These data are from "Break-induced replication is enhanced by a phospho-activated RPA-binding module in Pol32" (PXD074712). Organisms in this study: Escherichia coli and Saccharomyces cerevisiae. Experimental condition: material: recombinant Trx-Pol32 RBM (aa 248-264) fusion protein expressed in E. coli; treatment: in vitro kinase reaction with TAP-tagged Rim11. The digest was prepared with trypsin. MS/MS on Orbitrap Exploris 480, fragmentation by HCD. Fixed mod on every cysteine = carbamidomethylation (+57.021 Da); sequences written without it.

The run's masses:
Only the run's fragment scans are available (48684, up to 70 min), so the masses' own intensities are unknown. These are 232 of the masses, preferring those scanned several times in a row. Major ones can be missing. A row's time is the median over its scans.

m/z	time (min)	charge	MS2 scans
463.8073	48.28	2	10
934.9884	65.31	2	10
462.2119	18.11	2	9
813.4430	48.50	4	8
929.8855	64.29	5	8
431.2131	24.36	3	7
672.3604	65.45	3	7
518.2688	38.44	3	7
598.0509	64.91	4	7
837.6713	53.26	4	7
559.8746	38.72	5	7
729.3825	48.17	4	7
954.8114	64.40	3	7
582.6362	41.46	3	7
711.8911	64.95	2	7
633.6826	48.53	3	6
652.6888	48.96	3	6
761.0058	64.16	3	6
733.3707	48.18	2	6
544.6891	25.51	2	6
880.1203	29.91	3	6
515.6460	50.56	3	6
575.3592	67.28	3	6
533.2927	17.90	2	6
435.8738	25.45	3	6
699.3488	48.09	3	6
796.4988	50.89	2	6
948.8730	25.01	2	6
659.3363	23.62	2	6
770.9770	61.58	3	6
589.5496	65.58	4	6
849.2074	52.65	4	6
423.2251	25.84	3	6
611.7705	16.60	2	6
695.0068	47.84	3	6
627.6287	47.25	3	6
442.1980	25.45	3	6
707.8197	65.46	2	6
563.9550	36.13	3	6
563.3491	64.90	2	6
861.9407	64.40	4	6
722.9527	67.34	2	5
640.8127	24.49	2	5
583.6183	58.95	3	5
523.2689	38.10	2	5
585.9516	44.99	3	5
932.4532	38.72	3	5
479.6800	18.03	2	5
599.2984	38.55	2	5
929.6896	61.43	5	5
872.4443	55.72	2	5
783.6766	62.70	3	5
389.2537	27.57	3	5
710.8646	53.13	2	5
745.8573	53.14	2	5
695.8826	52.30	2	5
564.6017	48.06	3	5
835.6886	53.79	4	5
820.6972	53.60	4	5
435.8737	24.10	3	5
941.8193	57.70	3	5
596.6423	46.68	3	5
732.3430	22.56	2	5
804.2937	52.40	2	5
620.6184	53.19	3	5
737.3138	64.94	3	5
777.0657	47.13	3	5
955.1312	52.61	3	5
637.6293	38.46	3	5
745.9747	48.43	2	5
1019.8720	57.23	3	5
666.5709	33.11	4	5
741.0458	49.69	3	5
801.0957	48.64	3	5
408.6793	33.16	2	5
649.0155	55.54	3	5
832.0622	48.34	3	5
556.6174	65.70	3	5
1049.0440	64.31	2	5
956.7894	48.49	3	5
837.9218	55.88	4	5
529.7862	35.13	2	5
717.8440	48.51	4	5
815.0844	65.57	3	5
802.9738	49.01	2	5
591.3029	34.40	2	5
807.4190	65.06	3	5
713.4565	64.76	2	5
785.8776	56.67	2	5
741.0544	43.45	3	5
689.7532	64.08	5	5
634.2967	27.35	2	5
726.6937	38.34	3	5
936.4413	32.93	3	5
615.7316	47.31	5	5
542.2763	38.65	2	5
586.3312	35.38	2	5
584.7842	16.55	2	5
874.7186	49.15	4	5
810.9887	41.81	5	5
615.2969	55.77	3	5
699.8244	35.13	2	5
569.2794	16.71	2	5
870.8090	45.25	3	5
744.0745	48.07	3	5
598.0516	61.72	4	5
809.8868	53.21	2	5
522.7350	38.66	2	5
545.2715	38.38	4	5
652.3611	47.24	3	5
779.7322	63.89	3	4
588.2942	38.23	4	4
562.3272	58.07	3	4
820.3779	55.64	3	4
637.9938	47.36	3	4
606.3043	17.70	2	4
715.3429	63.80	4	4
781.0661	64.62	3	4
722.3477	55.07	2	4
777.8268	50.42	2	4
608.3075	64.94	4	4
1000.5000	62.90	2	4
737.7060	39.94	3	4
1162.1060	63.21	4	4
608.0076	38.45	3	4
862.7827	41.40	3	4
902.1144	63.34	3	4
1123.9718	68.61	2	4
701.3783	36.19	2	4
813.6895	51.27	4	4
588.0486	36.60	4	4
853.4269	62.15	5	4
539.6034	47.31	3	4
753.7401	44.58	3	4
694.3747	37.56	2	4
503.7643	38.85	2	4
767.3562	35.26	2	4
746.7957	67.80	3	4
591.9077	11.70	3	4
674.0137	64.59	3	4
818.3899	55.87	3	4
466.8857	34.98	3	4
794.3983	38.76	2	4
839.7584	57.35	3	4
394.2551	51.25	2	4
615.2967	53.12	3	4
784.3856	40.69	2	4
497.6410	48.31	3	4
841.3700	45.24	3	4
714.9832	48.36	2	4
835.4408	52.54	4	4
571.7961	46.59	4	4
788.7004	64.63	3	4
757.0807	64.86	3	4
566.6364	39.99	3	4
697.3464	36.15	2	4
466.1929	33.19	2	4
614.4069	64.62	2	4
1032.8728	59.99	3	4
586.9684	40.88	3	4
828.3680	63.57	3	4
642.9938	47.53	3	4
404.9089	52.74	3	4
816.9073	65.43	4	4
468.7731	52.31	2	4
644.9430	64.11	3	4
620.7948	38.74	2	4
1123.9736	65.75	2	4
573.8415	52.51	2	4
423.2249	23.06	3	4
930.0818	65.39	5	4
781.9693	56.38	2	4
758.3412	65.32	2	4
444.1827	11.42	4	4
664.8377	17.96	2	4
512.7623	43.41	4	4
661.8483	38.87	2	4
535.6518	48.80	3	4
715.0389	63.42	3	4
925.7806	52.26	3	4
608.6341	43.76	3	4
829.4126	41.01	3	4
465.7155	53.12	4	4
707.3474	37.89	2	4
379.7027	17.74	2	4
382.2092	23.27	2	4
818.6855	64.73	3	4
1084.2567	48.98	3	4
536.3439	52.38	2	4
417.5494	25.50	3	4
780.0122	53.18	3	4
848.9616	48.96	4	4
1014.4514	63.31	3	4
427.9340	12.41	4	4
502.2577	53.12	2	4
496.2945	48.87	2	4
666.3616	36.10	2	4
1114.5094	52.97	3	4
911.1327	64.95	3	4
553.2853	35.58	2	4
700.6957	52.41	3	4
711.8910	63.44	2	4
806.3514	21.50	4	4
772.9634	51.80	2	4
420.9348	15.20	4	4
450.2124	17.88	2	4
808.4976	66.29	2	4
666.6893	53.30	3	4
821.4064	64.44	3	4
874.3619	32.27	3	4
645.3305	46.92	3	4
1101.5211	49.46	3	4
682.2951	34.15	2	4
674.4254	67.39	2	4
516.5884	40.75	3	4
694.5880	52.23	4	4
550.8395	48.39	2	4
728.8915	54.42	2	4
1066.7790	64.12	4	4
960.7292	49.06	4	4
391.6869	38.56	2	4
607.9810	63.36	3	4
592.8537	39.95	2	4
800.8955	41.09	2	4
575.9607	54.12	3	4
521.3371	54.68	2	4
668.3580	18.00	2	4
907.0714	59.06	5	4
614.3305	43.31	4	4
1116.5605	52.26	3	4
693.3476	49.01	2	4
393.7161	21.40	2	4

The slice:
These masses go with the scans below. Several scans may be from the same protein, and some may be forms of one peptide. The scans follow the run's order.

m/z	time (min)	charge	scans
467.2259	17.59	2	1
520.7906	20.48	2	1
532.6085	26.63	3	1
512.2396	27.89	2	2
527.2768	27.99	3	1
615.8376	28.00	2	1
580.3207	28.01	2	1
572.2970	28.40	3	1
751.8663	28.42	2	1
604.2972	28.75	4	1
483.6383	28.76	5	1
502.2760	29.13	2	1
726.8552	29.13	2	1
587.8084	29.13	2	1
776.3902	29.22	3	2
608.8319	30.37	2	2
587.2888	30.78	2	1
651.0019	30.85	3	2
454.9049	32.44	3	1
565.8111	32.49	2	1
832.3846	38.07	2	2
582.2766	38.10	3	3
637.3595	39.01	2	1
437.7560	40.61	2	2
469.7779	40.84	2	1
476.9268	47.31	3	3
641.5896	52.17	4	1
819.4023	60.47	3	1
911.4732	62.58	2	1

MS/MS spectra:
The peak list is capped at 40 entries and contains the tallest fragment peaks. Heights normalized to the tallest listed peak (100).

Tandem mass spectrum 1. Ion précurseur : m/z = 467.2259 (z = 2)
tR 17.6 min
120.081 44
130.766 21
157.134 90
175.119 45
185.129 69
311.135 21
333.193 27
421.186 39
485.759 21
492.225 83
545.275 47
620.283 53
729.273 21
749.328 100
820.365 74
Ions assigned: [(175.12, "y1+ +R"), (421.19, "y3+ +MD"), (492.23, "y4+ +A"), (620.28, "y5+ +Q"), (749.33, "y6+ +E"), (820.37, "y7+ +A"), (185.13, "b2+ +LA"), (157.13, "a2+")]
Match: LAEQAMDR
Chance of being right: 99%
From: Histidine biosynthesis bifunctional protein HisB (hisB, P06987)

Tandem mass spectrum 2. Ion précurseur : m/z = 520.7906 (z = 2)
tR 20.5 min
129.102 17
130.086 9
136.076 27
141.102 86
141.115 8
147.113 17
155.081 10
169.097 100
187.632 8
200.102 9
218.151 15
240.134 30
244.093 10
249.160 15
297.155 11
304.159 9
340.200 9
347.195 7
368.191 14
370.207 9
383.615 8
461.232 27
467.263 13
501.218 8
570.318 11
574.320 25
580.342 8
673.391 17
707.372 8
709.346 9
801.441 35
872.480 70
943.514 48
Ions assigned: [(147.11, "y1+ +K"), (218.15, "y2+ +A"), (347.20, "y3+ +E"), (461.23, "y4+ +N"), (574.32, "y5+ +I"), (673.39, "y6+ +V"), (801.44, "y8+ +GA"), (872.48, "y9+ +A"), (943.51, "y10+ +A"), (169.10, "b2+ +PA"), (240.13, "b3+ +A"), (297.16, "b4+ +G"), (368.19, "b5+ +A"), (467.26, "b6+ +V"), (580.34, "b7+ +I"), (129.10, "y1-H2O+"), (130.09, "y1-NH3+"), (141.10, "a2+"), (340.20, "a5+"), (200.10, "AAG internal"), (244.09, "NE internal")]
Match: PAAGAVINEAK
Chance of being right: 99%
From: Phenylalanine--tRNA ligase alpha subunit (pheS, P08312)

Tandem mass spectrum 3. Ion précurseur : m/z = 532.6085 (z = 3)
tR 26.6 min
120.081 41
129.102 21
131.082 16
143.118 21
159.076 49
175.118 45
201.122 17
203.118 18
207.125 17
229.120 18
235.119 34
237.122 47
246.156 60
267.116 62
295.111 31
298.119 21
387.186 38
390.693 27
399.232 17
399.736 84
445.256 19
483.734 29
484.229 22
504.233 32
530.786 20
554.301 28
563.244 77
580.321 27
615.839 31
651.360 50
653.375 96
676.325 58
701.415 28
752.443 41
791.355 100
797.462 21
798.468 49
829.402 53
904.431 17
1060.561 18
Ions assigned: [(175.12, "y1+ +R"), (554.30, "y4+ +ELH"), (653.38, "y5+ +V"), (752.44, "y6+ +V"), (445.26, "y7++ +H"), (1060.56, "y9+ +GN"), (530.79, "y9++"), (580.32, "y10++ +V"), (615.84, "y11++ +A"), (651.36, "y12++ +A"), (295.11, "b2+ +M(ox)F"), (267.12, "a2+"), (120.08, "F immonium")]
Match: M(ox)FAAVGNHVVELHR
Chance of being right: 99%
From: Ribosomal small subunit pseudouridine synthase A (rsuA, P0AA45)

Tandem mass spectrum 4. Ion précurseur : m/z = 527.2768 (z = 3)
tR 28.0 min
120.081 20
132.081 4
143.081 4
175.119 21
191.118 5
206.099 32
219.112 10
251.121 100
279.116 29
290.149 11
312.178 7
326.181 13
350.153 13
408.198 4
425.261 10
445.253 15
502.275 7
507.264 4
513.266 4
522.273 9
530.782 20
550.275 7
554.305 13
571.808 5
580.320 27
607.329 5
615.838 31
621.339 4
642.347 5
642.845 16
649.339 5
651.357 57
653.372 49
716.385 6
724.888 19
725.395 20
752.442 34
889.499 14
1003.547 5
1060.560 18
Relative to scan 3, the neutral mass is about 16.00 Da lighter. The peaks in common include that scan's y5+, y6+, y7++, y9+, y9++, y10++, y11++ and y12++. Shifted by that mass: scan 3's b2+ to 279.12.
Ions assigned: [(175.12, "y1+ +R"), (312.18, "y2+ +H"), (425.26, "y3+ +L"), (554.31, "y4+ +E"), (653.37, "y5+ +V"), (752.44, "y6+ +V"), (889.50, "y7+ +H"), (445.25, "y7++"), (1003.55, "y8+ +N"), (502.28, "y8++"), (1060.56, "y9+ +G"), (530.78, "y9++"), (580.32, "y10++ +V"), (615.84, "y11++ +A"), (651.36, "y12++ +A"), (724.89, "y13++ +F"), (279.12, "b2+ +MF"), (350.15, "b3+ +A"), (522.27, "y9-NH3++"), (571.81, "y10-NH3++"), (607.33, "y11-NH3++"), (642.35, "y12-H2O++"), (642.85, "y12-NH3++"), (716.39, "y13-NH3++"), (251.12, "a2+"), (143.08, "AA internal"), (191.12, "FA-CO internal"), (219.11, "FA internal"), (290.15, "FAA internal"), (408.20, "VGNH internal"), (120.08, "F immonium"), (725.40, "y13++ isotope")]
Match: MFAAVGNHVVELHR
Chance of being right: 99%
From: Ribosomal small subunit pseudouridine synthase A (rsuA, P0AA45)

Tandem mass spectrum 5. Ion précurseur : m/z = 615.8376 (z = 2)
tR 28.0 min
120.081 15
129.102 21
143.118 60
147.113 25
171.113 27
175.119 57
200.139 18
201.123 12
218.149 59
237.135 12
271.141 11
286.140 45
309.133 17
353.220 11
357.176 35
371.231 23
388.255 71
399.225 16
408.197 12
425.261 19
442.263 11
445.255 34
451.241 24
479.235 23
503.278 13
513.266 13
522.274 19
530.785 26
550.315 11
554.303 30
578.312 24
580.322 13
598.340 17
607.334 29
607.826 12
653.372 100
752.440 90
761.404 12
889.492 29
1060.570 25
Relative to scan 4, the neutral mass is about 349.15 Da lighter. The peaks in common include that scan's y4+, y5+, y6+, y7+, y7++, y9+, y9++ and y10++.
Ions assigned: [(175.12, "y1+ +R"), (425.26, "y3+ +LH"), (554.30, "y4+ +E"), (653.37, "y5+ +V"), (752.44, "y6+ +V"), (889.49, "y7+ +H"), (445.26, "y7++"), (1060.57, "y9+ +GN"), (530.79, "y9++"), (580.32, "y10++ +V"), (171.11, "b2+ +AV"), (479.24, "b5+ +GNH"), (522.27, "y9-NH3++"), (143.12, "a2+"), (200.14, "a3+"), (451.24, "a5+"), (237.14, "HV internal"), (271.14, "VGN internal"), (309.13, "GNH internal"), (408.20, "VGNH internal")]
Match: AVGNHVVELHR
Chance of being right: 99%
From: Ribosomal small subunit pseudouridine synthase A (rsuA, P0AA45)

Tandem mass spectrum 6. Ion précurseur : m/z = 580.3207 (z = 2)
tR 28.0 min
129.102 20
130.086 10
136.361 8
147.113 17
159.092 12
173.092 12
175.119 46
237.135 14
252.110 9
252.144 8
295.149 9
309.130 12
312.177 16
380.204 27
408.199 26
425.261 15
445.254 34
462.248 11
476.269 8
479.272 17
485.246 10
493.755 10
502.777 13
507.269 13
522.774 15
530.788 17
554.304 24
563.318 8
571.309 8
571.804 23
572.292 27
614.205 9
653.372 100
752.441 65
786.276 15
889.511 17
Relative to scan 5, the neutral mass is about 71.03 Da lighter. The peaks in common include scan 5's y1+, y3+, y4+, y5+, y6+, y7++ and y9++. Moved by the same mass: scan 5's b5+ to 408.20 (b4+ here).
Ions assigned: [(175.12, "y1+ +R"), (312.18, "y2+ +H"), (425.26, "y3+ +L"), (554.30, "y4+ +E"), (653.37, "y5+ +V"), (752.44, "y6+ +V"), (445.25, "y7++ +H"), (530.79, "y9++ +GN"), (408.20, "b4+"), (507.27, "b5+ +V"), (295.15, "y2-NH3+"), (493.76, "y8-NH3++"), (129.10, "a2+"), (380.20, "a4+"), (479.27, "a5+"), (571.31, "prec-H2O++"), (571.80, "prec-NH3++"), (237.14, "HV internal"), (252.11, "NH internal"), (309.13, "GNH internal")]
Match: VGNHVVELHR
Chance of being right: 99%
From: Ribosomal small subunit pseudouridine synthase A (rsuA, P0AA45)

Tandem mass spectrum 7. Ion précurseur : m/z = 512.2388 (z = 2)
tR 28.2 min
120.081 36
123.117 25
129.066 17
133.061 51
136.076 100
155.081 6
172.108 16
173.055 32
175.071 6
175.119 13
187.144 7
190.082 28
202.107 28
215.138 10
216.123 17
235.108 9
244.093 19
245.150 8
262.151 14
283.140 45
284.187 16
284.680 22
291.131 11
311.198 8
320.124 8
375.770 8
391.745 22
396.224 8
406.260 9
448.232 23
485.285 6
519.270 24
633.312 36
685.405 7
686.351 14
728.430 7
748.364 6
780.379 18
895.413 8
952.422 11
Ions assigned: [(175.12, "y1+ +R"), (262.15, "y2+ +S"), (448.23, "y3+ +W"), (519.27, "y4+ +A"), (633.31, "y5+ +N"), (780.38, "y6+ +F"), (895.41, "y7+ +D"), (952.42, "y8+ +G"), (129.07, "b2+ +AG"), (244.09, "b3+ +D"), (320.12, "GDF internal"), (120.08, "F immonium")]
Match: AGDFNAWSR
Chance of being right: 90%
From: UPF0294 protein YafD (yafD, P0A8U4)

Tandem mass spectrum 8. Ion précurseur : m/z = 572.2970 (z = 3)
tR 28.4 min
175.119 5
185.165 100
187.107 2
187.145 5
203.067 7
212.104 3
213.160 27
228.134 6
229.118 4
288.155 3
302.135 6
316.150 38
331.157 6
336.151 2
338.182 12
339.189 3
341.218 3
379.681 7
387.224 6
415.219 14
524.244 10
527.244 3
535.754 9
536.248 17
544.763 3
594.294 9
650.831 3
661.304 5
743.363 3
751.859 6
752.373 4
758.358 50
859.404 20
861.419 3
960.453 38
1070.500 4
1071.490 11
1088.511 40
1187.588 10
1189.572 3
Ions assigned: [(175.12, "y1+ +R"), (338.18, "y2+ +Y"), (524.24, "y4+ +GE"), (661.30, "y5+ +H"), (331.16, "y5++"), (758.36, "y6+ +P"), (379.68, "y6++"), (859.40, "y7+ +T"), (960.45, "y8+ +T"), (1088.51, "y9+ +Q"), (544.76, "y9++"), (1187.59, "y10+ +V"), (594.29, "y10++"), (650.83, "y11++ +L"), (751.86, "y13++ +SD"), (213.16, "b2+ +LV"), (415.22, "b4+ +SD"), (1070.50, "y9-H2O+"), (1071.49, "y9-NH3+"), (535.75, "y9-H2O++"), (536.25, "y9-NH3++"), (185.17, "a2+"), (387.22, "a4+"), (187.11, "VS internal"), (203.07, "SD internal"), (228.13, "VQ internal"), (229.12, "DL internal"), (302.14, "VSD internal"), (316.15, "SDL internal"), (341.22, "LVQ internal")]
Match: LVSDLVQTTPHGEYR
Chance of being right: 99%
From: Arylamine N-acetyltransferase (nhoA, P77567)

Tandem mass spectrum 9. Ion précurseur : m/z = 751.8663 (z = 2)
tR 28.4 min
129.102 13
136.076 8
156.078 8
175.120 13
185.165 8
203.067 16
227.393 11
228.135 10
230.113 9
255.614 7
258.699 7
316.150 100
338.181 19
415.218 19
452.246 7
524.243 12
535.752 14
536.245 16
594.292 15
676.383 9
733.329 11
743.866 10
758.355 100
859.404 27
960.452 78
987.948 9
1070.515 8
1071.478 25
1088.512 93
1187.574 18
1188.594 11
Against scan 8, this peptide measures about 212.15 Da lighter. The peaks in common include scan 8's y2+, y4+, y6+, y7+, y8+, y9+, y10+ and y10++. Moved by the same mass: that scan's b4+ to 203.07 (b2+ here).
Ions assigned: [(175.12, "y1+ +R"), (338.18, "y2+ +Y"), (524.24, "y4+ +GE"), (758.36, "y6+ +PH"), (859.40, "y7+ +T"), (960.45, "y8+ +T"), (1088.51, "y9+ +Q"), (1187.57, "y10+ +V"), (594.29, "y10++"), (203.07, "b2+ +SD"), (316.15, "b3+ +L"), (415.22, "b4+ +V"), (1071.48, "y9-NH3+"), (535.75, "y9-H2O++"), (536.25, "y9-NH3++"), (228.14, "VQ internal"), (230.11, "QT internal"), (136.08, "Y immonium")]
Match: SDLVQTTPHGEYR
Chance of being right: 99%
From: Arylamine N-acetyltransferase (nhoA, P77567)

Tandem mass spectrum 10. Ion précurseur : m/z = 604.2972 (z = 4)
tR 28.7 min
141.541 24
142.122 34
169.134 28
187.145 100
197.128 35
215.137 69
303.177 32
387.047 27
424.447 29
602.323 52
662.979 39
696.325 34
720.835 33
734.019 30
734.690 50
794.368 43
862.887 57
Ions assigned: [(303.18, "y2+ +QR"), (602.32, "y5+ +AVE"), (720.84, "y12++"), (794.37, "y13++ +F"), (862.89, "y14++ +H"), (696.33, "y17+++ +TNF"), (734.02, "y18+++ +L"), (215.14, "b2+ +LT"), (197.13, "b2-H2O+"), (187.15, "a2+")]
Match: LTLTNFHFTHYENGHAVEQR
Chance of being right: 90%
From: Arylamine N-acetyltransferase (nhoA, P77567)

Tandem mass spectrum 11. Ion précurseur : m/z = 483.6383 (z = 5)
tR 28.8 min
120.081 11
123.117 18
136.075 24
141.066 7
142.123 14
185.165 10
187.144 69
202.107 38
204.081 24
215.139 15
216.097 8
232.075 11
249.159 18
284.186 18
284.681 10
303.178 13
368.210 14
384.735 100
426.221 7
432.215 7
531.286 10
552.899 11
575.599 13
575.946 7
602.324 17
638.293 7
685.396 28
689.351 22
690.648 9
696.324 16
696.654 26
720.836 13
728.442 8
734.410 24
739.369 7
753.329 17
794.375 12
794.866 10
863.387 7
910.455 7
Same neutral mass as scan 10, at another charge and at about the same time. The peaks in common include that scan's b2+, y2+, y5+, y12++, y13++ and y17+++.
Ions assigned: [(303.18, "y2+ +QR"), (432.22, "y3+ +E"), (531.29, "y4+ +V"), (602.32, "y5+ +A"), (910.46, "y8+ +NGH"), (720.84, "y12++"), (794.38, "y13++ +F"), (575.60, "y14+++ +H"), (696.32, "y17+++ +TNF"), (215.14, "b2+ +LT"), (187.14, "a2+"), (120.08, "F immonium"), (136.08, "Y immonium"), (696.65, "y17+++ isotope")]
Match: LTLTNFHFTHYENGHAVEQR
Chance of being right: 99%
From: Arylamine N-acetyltransferase (nhoA, P77567)

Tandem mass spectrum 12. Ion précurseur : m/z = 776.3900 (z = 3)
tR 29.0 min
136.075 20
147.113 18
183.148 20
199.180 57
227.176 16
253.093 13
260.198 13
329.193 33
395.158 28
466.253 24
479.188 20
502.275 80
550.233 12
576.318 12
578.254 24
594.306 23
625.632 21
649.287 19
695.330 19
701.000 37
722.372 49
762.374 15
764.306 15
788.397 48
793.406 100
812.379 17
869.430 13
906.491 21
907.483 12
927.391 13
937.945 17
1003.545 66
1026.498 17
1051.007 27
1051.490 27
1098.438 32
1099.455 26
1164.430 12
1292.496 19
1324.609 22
Ions assigned: [(329.19, "y3+ +GPR"), (466.25, "y4+ +H"), (594.31, "y5+ +Q"), (722.37, "y6+ +Q"), (793.41, "y7+ +A"), (906.49, "y8+ +L"), (1003.55, "y9+ +P"), (502.28, "y9++"), (762.37, "y14++"), (869.43, "y16++ +DV"), (937.95, "y17++ +H"), (1051.01, "y19++ +PE"), (701.00, "y19+++"), (227.18, "b2+ +LL"), (1324.61, "b12+"), (199.18, "a2+"), (253.09, "HD internal"), (479.19, "PEHD internal"), (578.25, "PEHDV internal"), (136.08, "Y immonium")]
Match: LLPEHDVAYDGNPLAQQHGPR
Chance of being right: 99%
From: Ribosomal small subunit pseudouridine synthase A (rsuA, P0AA45)

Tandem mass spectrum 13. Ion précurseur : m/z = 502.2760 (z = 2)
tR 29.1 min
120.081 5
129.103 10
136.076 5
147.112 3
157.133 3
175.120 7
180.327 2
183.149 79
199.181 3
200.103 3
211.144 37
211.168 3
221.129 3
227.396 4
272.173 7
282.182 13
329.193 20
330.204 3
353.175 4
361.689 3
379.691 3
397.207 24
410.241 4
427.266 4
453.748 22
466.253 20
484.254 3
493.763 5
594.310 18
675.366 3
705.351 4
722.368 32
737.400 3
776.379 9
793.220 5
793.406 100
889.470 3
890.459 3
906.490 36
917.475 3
Relative to scan 12, the neutral mass is about 1323.61 Da lighter. The peaks in common include scan 12's y3+, y4+, y5+, y6+, y7+ and y8+.
Ions assigned: [(175.12, "y1+ +R"), (272.17, "y2+ +P"), (329.19, "y3+ +G"), (466.25, "y4+ +H"), (594.31, "y5+ +Q"), (722.37, "y6+ +Q"), (361.69, "y6++"), (793.41, "y7+ +A"), (397.21, "y7++"), (906.49, "y8+ +L"), (453.75, "y8++"), (211.14, "b2+ +PL"), (282.18, "b3+ +A"), (410.24, "b4+ +Q"), (353.18, "y6-NH3++"), (776.38, "y7-NH3+"), (889.47, "y8-NH3+"), (183.15, "a2+"), (493.76, "prec-NH3++"), (200.10, "AQ internal")]
Match: PLAQQHGPR
Chance of being right: 99%
From: Ribosomal small subunit pseudouridine synthase A (rsuA, P0AA45)

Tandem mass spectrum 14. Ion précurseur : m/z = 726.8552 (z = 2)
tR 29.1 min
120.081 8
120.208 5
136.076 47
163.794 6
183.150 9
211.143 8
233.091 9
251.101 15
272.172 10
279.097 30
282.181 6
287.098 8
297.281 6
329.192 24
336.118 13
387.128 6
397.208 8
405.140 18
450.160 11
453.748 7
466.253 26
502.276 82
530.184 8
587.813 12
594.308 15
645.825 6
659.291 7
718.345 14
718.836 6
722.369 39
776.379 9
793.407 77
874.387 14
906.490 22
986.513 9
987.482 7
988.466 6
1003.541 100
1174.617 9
Compared with scan 13, the neutral mass is about 449.16 Da heavier. The peaks in common include scan 13's y3+, y4+, y5+, y6+, y7+, y7++, y8+ and y8++.
Ions assigned: [(272.17, "y2+ +PR"), (329.19, "y3+ +G"), (466.25, "y4+ +H"), (594.31, "y5+ +Q"), (722.37, "y6+ +Q"), (793.41, "y7+ +A"), (397.21, "y7++"), (906.49, "y8+ +L"), (453.75, "y8++"), (1003.54, "y9+ +P"), (502.28, "y9++"), (1174.62, "y11+ +GN"), (587.81, "y11++"), (279.10, "b2+ +YD"), (336.12, "b3+ +G"), (450.16, "b4+ +N"), (776.38, "y7-NH3+"), (986.51, "y9-NH3+"), (530.18, "b5-NH3+"), (251.10, "a2+"), (718.35, "prec-NH3++"), (183.15, "PL-CO internal"), (211.14, "PL internal"), (282.18, "PLA internal"), (287.10, "DGN internal"), (136.08, "Y immonium")]
Match: YDGNPLAQQHGPR
Chance of being right: 99%
From: Ribosomal small subunit pseudouridine synthase A (rsuA, P0AA45)

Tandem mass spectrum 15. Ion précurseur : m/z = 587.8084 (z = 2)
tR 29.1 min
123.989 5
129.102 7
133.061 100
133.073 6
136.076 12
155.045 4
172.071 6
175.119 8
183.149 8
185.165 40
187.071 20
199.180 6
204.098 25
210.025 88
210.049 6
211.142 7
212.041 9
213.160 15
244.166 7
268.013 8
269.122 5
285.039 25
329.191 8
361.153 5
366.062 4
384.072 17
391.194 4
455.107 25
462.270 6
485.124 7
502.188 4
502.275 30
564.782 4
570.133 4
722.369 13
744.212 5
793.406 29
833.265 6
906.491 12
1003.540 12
Compared with scan 13, the neutral mass is about 171.06 Da heavier. Recurring here: scan 13's y1+, y3+, y6+, y7+ and y8+.
Ions assigned: [(175.12, "y1+ +R"), (329.19, "y3+ +GP"), (722.37, "y6+ +QQH"), (793.41, "y7+ +A"), (906.49, "y8+ +L"), (1003.54, "y9+ +P"), (502.28, "y9++"), (172.07, "b2+ +GN"), (269.12, "b3+ +P"), (155.05, "b2-NH3+")]
Match: GNPLAQQHGPR
Chance of being right: 99%
From: Ribosomal small subunit pseudouridine synthase A (rsuA, P0AA45)

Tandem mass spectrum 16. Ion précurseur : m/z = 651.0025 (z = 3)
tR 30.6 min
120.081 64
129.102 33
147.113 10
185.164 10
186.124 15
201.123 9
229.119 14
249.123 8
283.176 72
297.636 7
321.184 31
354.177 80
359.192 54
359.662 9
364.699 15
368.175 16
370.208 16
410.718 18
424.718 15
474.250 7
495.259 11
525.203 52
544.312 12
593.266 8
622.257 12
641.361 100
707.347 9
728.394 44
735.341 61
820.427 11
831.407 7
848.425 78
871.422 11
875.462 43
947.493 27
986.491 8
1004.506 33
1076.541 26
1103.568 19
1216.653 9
Ions assigned: [(147.11, "y1+ +K"), (359.19, "y3+ +PD"), (544.31, "y5+ +GK"), (641.36, "y6+ +P"), (321.18, "y6++"), (728.39, "y7+ +S"), (364.70, "y7++"), (875.46, "y8+ +F"), (1004.51, "y9+ +E"), (1103.57, "y10+ +V"), (1216.65, "y11+ +L"), (525.20, "b5+"), (622.26, "b6+ +P"), (735.34, "b7+ +L"), (368.18, "b7++"), (848.43, "b8+ +L"), (424.72, "b8++"), (947.49, "b9+ +V"), (474.25, "b9++"), (1076.54, "b10+ +E"), (129.10, "y1-H2O+"), (986.49, "y9-H2O+"), (359.66, "b7-NH3++"), (707.35, "a7+"), (820.43, "a8+"), (186.12, "GK internal"), (201.12, "VE-CO internal"), (229.12, "VE internal"), (283.18, "PGK internal"), (370.21, "SPGK internal"), (495.26, "PGKPD internal"), (120.08, "F immonium")]
Match: ASDHNPLLVEFSPGKPDK
Chance of being right: 99%
From: UPF0294 protein YafD (yafD, P0A8U4)

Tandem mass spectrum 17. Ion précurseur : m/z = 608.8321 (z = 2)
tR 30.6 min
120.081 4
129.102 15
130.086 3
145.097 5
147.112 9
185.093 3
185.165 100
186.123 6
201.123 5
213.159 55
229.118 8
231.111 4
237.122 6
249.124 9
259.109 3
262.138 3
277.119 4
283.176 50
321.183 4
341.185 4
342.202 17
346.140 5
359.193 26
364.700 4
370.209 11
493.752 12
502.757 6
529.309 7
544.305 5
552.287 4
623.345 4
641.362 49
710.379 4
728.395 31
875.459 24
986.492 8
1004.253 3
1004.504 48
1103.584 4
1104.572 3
Relative to scan 16, this peptide measures about 734.34 Da lighter. The peaks in common include scan 16's y5+, y6+, y6++, y7+, y7++, y8+, y9+ and y10+. Moved by the same mass: that scan's b9+ to 213.16 (b2+ here), b10+ to 342.20 (b3+ here).
Ions assigned: [(147.11, "y1+ +K"), (262.14, "y2+ +D"), (359.19, "y3+ +P"), (544.31, "y5+ +GK"), (641.36, "y6+ +P"), (321.18, "y6++"), (728.40, "y7+ +S"), (364.70, "y7++"), (875.46, "y8+ +F"), (1004.50, "y9+ +E"), (502.76, "y9++"), (1103.58, "y10+ +V"), (552.29, "y10++"), (213.16, "b2+ +LV"), (342.20, "b3+ +E"), (129.10, "y1-H2O+"), (130.09, "y1-NH3+"), (341.19, "y3-H2O+"), (623.35, "y6-H2O+"), (710.38, "y7-H2O+"), (986.49, "y9-H2O+"), (493.75, "y9-H2O++"), (185.17, "a2+"), (185.09, "SP internal"), (186.12, "GK internal"), (201.12, "VE-CO internal"), (229.12, "VE internal"), (249.12, "EF-CO internal"), (259.11, "EF-H2O internal"), (277.12, "EF internal"), (283.18, "PGK internal"), (370.21, "SPGK internal"), (120.08, "F immonium")]
Match: LVEFSPGKPDK
Chance of being right: 99%
From: UPF0294 protein YafD (yafD, P0A8U4)

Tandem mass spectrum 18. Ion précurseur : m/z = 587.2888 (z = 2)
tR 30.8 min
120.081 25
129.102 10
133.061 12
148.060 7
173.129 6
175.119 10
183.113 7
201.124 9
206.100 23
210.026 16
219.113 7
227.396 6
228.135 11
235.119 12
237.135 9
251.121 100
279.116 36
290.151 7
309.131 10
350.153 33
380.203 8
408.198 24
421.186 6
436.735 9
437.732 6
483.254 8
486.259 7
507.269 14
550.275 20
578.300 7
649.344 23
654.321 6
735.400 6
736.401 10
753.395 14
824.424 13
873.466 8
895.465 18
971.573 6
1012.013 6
Compared with scan 4, the neutral mass is about 406.25 Da lighter. Shared peaks include scan 4's b2+ and b3+. Moved by the same mass: scan 4's y4+ to 148.06 (y1+ here), y7+ to 483.25 (y4+ here), y9+ to 654.32 (y6+ here).
Ions assigned: [(148.06, "y1+ +E"), (483.25, "y4+ +HVV"), (654.32, "y6+ +GN"), (753.40, "y7+ +V"), (824.42, "y8+ +A"), (895.47, "y9+ +A"), (279.12, "b2+ +MF"), (350.15, "b3+ +A"), (421.19, "b4+ +A"), (290.15, "y5-H2O++"), (251.12, "a2+"), (219.11, "FA internal"), (228.14, "AVG internal"), (237.14, "HV internal"), (309.13, "GNH internal"), (408.20, "VGNH internal"), (120.08, "F immonium")]
Match: MFAAVGNHVVE
Chance of being right: 99%
From: Ribosomal small subunit pseudouridine synthase A (rsuA, P0AA45)

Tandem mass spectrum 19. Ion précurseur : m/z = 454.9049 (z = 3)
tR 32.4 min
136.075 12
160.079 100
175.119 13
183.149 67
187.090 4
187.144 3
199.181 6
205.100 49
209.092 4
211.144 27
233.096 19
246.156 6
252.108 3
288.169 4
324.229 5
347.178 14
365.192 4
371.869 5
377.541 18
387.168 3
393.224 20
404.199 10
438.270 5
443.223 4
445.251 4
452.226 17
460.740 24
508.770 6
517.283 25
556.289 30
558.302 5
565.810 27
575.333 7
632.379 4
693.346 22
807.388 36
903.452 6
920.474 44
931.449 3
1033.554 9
Ions assigned: [(175.12, "y1+ +R"), (246.16, "y2+ +A"), (393.22, "y3+ +F"), (556.29, "y4+ +Y"), (693.35, "y5+ +H"), (347.18, "y5++"), (807.39, "y6+ +N"), (404.20, "y6++"), (920.47, "y7+ +L"), (460.74, "y7++"), (1033.55, "y8+ +I"), (517.28, "y8++"), (565.81, "y9++ +P"), (377.54, "y9+++"), (233.10, "b2+ +MT"), (903.45, "y7-NH3+"), (452.23, "y7-NH3++"), (508.77, "y8-NH3++"), (205.10, "a2+"), (183.15, "PI-CO internal"), (211.14, "PI internal"), (252.11, "NH internal"), (324.23, "PIL internal"), (365.19, "LNH internal"), (438.27, "PILN internal"), (575.33, "PILNH internal"), (136.08, "Y immonium")]
Match: MTPILNHYFAR
Chance of being right: 99%
From: Arylamine N-acetyltransferase (nhoA, P77567)

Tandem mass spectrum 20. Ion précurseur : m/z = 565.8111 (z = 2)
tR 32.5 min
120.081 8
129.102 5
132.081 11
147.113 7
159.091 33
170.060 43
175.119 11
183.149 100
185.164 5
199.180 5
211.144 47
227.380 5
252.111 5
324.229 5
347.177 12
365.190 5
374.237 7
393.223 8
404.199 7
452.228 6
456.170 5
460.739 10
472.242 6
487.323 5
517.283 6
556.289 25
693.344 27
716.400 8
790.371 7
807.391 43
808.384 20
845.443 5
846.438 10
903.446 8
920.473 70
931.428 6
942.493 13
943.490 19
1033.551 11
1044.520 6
Against scan 19, this peptide measures about 232.09 Da lighter. The peaks in common include scan 19's y5+, y5++, y6+, y6++, y7+, y7++, y8+ and y8++.
Ions assigned: [(175.12, "y1+ +R"), (393.22, "y3+ +FA"), (556.29, "y4+ +Y"), (693.34, "y5+ +H"), (347.18, "y5++"), (807.39, "y6+ +N"), (404.20, "y6++"), (920.47, "y7+ +L"), (460.74, "y7++"), (1033.55, "y8+ +I"), (517.28, "y8++"), (211.14, "b2+ +PI"), (324.23, "b3+ +L"), (790.37, "y6-NH3+"), (903.45, "y7-NH3+"), (452.23, "y7-NH3++"), (183.15, "a2+"), (252.11, "NH internal"), (365.19, "LNH internal"), (120.08, "F immonium")]
Match: PILNHYFAR
Chance of being right: 99%
From: Arylamine N-acetyltransferase (nhoA, P77567)

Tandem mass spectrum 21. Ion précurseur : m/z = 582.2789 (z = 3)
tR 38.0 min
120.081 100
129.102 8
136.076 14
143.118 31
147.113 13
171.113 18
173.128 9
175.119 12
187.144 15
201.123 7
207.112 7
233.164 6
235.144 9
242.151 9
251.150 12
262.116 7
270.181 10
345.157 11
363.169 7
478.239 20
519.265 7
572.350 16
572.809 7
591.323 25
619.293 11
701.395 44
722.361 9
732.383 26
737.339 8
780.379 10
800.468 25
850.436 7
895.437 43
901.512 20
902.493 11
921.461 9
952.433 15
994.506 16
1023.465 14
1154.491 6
Relative to scan 7, this peptide measures about 721.35 Da heavier. Shared peaks include that scan's y1+, y4+, y6+ and y8+. Moved by the same mass: scan 7's b2+ to 850.44 (b9+ here).
Ions assigned: [(175.12, "y1+ +R"), (519.27, "y4+ +AWS"), (780.38, "y6+ +FN"), (952.43, "y8+ +GD"), (1023.47, "y9+ +A"), (1154.49, "y10+ +M"), (478.24, "b5+"), (591.32, "b6+ +I"), (722.36, "b7+ +M"), (850.44, "b9+ +AG"), (345.16, "AWS internal"), (120.08, "F immonium")]
Match: HSGPVIMAGDFNAWSR
Chance of being right: 99%
From: UPF0294 protein YafD (yafD, P0A8U4)

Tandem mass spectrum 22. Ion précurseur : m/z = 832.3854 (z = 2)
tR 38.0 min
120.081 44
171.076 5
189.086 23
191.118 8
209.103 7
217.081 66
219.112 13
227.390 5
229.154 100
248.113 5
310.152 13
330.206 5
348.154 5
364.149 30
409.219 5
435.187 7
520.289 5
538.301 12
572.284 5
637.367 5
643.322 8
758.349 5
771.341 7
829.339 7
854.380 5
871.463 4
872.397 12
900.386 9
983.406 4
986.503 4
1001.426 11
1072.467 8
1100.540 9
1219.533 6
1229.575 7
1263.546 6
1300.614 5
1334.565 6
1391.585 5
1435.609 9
Ions assigned: [(229.15, "y2+ +PL"), (330.21, "y3+ +T"), (538.30, "y5+ +HA"), (637.37, "y6+ +V"), (871.46, "y8+ +AY"), (986.50, "y9+ +D"), (1100.54, "y10+ +N"), (1229.58, "y11+ +E"), (1300.61, "y12+ +A"), (217.08, "b2+ +SE"), (364.15, "b3+ +F"), (435.19, "b4+ +A"), (1263.55, "b11+"), (1334.57, "b12+ +A"), (1435.61, "b13+ +T"), (520.29, "y5-H2O+"), (189.09, "a2+"), (191.12, "FA-CO internal"), (209.10, "HA internal"), (219.11, "FA internal"), (310.15, "HAT internal"), (348.15, "EFA internal"), (409.22, "VHAT internal"), (120.08, "F immonium")]
Match: SEFAENDAYVHATPL
Chance of being right: 99%
From: Dihydrolipoyllysine-residue acetyltransferase component of pyruvate dehydrogenase complex (aceF, P06959)

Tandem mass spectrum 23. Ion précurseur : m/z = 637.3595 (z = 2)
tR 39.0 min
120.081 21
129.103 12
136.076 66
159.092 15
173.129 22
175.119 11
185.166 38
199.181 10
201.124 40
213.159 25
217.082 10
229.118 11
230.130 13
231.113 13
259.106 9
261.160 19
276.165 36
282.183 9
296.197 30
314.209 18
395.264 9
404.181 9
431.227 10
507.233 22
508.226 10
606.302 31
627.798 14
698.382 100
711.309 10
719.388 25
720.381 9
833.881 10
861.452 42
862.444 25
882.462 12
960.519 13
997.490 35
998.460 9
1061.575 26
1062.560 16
Ions assigned: [(175.12, "y1+ +R"), (276.17, "y2+ +T"), (698.38, "y6+"), (861.45, "y7+ +Y"), (431.23, "y7++"), (960.52, "y8+ +V"), (1061.58, "y9+ +T"), (213.16, "b2+ +LV"), (314.21, "b3+ +T"), (296.20, "b3-H2O+"), (395.26, "b4-H2O+"), (185.17, "a2+"), (173.13, "VT-CO internal"), (201.12, "VT internal"), (217.08, "DT internal"), (136.08, "Y immonium")]
Match: LVTVYPLPDTR
Chance of being right: 99%
From: UPF0294 protein YafD (yafD, P0A8U4)

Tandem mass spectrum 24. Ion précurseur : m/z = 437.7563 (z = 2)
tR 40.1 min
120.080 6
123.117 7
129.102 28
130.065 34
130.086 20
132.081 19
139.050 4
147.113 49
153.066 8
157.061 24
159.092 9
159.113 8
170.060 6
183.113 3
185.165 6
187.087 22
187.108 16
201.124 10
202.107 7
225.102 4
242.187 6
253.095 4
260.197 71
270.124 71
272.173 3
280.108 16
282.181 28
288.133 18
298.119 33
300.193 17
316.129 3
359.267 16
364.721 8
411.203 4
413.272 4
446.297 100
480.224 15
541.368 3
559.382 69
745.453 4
Ions assigned: [(147.11, "y1+ +K"), (260.20, "y2+ +L"), (359.27, "y3+ +V"), (446.30, "y4+ +S"), (559.38, "y5+ +L"), (745.45, "y6+ +W"), (316.13, "b2+ +EW"), (129.10, "y1-H2O+"), (130.09, "y1-NH3+"), (242.19, "y2-H2O+"), (541.37, "y5-H2O+"), (364.72, "y6-NH3++"), (298.12, "b2-H2O+"), (411.20, "b3-H2O+"), (288.13, "a2+"), (159.11, "SV-CO internal"), (183.11, "LS-H2O internal"), (187.11, "SV internal"), (201.12, "LS internal"), (282.18, "LSV-H2O internal"), (300.19, "LSV internal"), (159.09, "W immonium")]
Match: EWLSVLK
Chance of being right: 99%
From: UPF0294 protein YafD (yafD, P0A8U4)

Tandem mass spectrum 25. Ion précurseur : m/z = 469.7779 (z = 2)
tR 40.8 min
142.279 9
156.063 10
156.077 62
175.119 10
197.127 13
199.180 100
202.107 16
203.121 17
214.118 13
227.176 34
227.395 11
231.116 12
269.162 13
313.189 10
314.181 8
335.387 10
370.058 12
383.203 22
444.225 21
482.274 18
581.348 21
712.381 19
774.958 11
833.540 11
Ions assigned: [(156.08, "y1+ +H"), (269.16, "y2+ +I"), (383.20, "y3+ +N"), (482.27, "y4+ +V"), (581.35, "y5+ +V"), (712.38, "y6+ +M"), (227.18, "b2+ +LL"), (199.18, "a2+"), (203.12, "MV-CO internal"), (214.12, "VN internal"), (231.12, "MV internal"), (313.19, "VVN internal"), (444.23, "MVVN internal")]
Match: LLMVVNIH
Chance of being right: 99%
From: UPF0294 protein YafD (yafD, P0A8U4)

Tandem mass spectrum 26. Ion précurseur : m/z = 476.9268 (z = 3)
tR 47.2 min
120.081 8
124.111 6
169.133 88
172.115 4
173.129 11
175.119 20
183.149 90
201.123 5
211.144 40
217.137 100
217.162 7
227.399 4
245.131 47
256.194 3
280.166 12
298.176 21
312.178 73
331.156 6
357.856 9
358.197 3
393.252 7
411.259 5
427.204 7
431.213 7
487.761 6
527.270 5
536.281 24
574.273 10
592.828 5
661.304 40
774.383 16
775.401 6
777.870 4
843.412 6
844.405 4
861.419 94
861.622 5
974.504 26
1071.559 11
Ions assigned: [(175.12, "y1+ +R"), (312.18, "y2+ +H"), (427.20, "y3+ +D"), (574.27, "y4+ +F"), (661.30, "y5+ +S"), (331.16, "y5++"), (774.38, "y6+ +L"), (861.42, "y7+ +S"), (431.21, "y7++"), (974.50, "y8+ +I"), (487.76, "y8++"), (1071.56, "y9+ +P"), (536.28, "y9++"), (357.86, "y9+++"), (592.83, "y10++ +L"), (245.13, "b2+ +LM"), (843.41, "y7-H2O+"), (217.14, "a2+"), (173.13, "IS-CO internal"), (183.15, "LP-CO internal"), (201.12, "IS internal"), (211.14, "LP internal"), (280.17, "PIS-H2O internal"), (298.18, "PIS internal"), (411.26, "LPIS internal"), (120.08, "F immonium")]
Match: LMLPISLSFDHR
Chance of being right: 99%
From: Dihydrolipoyllysine-residue acetyltransferase component of pyruvate dehydrogenase complex (aceF, P06959)

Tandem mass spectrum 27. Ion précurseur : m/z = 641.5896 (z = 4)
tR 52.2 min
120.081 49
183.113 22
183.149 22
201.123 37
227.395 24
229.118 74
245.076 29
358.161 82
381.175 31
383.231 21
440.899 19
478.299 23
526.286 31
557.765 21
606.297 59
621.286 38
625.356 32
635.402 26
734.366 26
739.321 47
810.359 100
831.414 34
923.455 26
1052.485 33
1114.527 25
Ions assigned: [(621.29, "y5+"), (734.37, "y6+ +L"), (831.41, "y7+ +P"), (1114.53, "y10+ +PGE"), (557.77, "y10++"), (606.30, "y11++ +P"), (478.30, "b5+"), (381.18, "PPGE internal"), (120.08, "F immonium")]
Match: ILPPGSFASIGQALPPGEPLSTEER
Chance of being right: 90%
From: UPF0294 protein YafD (yafD, P0A8U4)

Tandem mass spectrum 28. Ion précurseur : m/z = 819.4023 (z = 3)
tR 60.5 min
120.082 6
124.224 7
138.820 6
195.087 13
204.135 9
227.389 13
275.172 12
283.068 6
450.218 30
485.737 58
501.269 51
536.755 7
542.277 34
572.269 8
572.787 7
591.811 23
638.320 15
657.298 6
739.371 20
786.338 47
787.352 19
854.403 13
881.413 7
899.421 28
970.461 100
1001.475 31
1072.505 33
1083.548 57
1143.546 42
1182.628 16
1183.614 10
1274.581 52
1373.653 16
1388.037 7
Ions assigned: [(204.14, "y2+ +GK"), (275.17, "y3+ +A"), (501.27, "y5+ +PE"), (638.32, "y6+ +H"), (739.37, "y7+ +T"), (854.40, "y8+ +D"), (1001.48, "y9+ +F"), (1072.51, "y10+ +A"), (536.76, "y10++"), (1143.55, "y11+ +A"), (572.27, "y11++"), (1274.58, "y12+ +M"), (1373.65, "y13+ +V"), (195.09, "b2+ +HG"), (542.28, "b5+ +FTV"), (657.30, "b6+ +D"), (786.34, "b7+ +E"), (899.42, "b8+ +L"), (450.22, "b8++"), (970.46, "b9+ +A"), (485.74, "b9++"), (1083.55, "b10+ +L"), (1182.63, "b11+ +V"), (591.81, "b11++"), (881.41, "b8-H2O+"), (120.08, "F immonium")]
Match: HGFTVDELALVMAAFDTHPEAGK
Chance of being right: 99%
From: Arylamine N-acetyltransferase (nhoA, P77567)

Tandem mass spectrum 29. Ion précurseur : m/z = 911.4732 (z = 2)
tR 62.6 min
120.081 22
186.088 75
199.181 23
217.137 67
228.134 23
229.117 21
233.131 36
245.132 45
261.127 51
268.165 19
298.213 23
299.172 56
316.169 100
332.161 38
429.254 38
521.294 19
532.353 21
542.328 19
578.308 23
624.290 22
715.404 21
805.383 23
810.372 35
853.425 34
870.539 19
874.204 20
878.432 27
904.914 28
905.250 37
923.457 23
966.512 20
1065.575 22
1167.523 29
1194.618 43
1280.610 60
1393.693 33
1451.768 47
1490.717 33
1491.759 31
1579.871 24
Ions assigned: [(624.29, "y5+"), (810.37, "y7+ +AD"), (923.46, "y8+ +I"), (1167.52, "y10+ +DE"), (1280.61, "y11+ +L"), (1393.69, "y12+ +I"), (245.13, "b2+ +MI"), (316.17, "b3+ +A"), (429.25, "b4+ +L"), (542.33, "b5+ +I"), (1490.72, "b13+"), (217.14, "a2+"), (298.21, "IAL internal")]
Match: MIALILDEIADEYQGK
Chance of being right: 75%

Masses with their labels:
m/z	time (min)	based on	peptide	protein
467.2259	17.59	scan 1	LAEQAMDR	hisB
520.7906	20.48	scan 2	PAAGAVINEAK	pheS
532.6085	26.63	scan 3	M(ox)FAAVGNHVVELHR	rsuA
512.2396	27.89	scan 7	AGDFNAWSR	yafD
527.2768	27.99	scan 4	MFAAVGNHVVELHR	rsuA
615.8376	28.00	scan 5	AVGNHVVELHR	rsuA
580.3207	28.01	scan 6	VGNHVVELHR	rsuA
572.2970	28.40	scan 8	LVSDLVQTTPHGEYR	nhoA
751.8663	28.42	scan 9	SDLVQTTPHGEYR	nhoA
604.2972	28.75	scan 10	LTLTNFHFTHYENGHAVEQR	nhoA
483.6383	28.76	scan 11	LTLTNFHFTHYENGHAVEQR	nhoA
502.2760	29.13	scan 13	PLAQQHGPR	rsuA
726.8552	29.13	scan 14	YDGNPLAQQHGPR	rsuA
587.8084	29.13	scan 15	GNPLAQQHGPR	rsuA
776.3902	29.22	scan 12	LLPEHDVAYDGNPLAQQHGPR	rsuA
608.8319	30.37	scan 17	LVEFSPGKPDK	yafD
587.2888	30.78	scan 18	MFAAVGNHVVE	rsuA
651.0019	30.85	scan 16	ASDHNPLLVEFSPGKPDK	yafD
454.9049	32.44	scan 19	MTPILNHYFAR	nhoA
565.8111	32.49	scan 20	PILNHYFAR	nhoA
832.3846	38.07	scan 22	SEFAENDAYVHATPL	aceF
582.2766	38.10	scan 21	HSGPVIMAGDFNAWSR	yafD
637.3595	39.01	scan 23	LVTVYPLPDTR	yafD
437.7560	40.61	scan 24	EWLSVLK	yafD
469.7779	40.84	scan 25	LLMVVNIH	yafD
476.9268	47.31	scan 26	LMLPISLSFDHR	aceF
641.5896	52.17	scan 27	ILPPGSFASIGQALPPGEPLSTEER	yafD
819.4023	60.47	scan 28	HGFTVDELALVMAAFDTHPEAGK	nhoA
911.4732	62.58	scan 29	MIALILDEIADEYQGK (uncertain)	-

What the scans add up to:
- Scans 3, 4, 5, 6, 12, 13, 14, 15 and 18: 8 peptides of Ribosomal small subunit pseudouridine synthase A (rsuA, P0AA45). These scans cover residues 41-61 and 189-202 of its 231 residues.
- Scans 7, 16, 17, 21, 23, 24, 25 and 27: 8 peptides of UPF0294 protein YafD (yafD, P0A8U4). These scans cover residues 19-43, 58-64, 138-156, 181-196 and 249-266 of its 266 residues.
- Scans 8, 9, 10, 11, 19, 20 and 28: 6 peptides of Arylamine N-acetyltransferase (nhoA, P77567). These scans cover residues 1-11, 136-150, 215-234 and 259-281 of its 281 residues.
- Scans 22 and 26: 2 peptides of Dihydrolipoyllysine-residue acetyltransferase component of pyruvate dehydrogenase complex (aceF, P06959). These scans cover residues 318-332 and 593-604 of its 630 residues.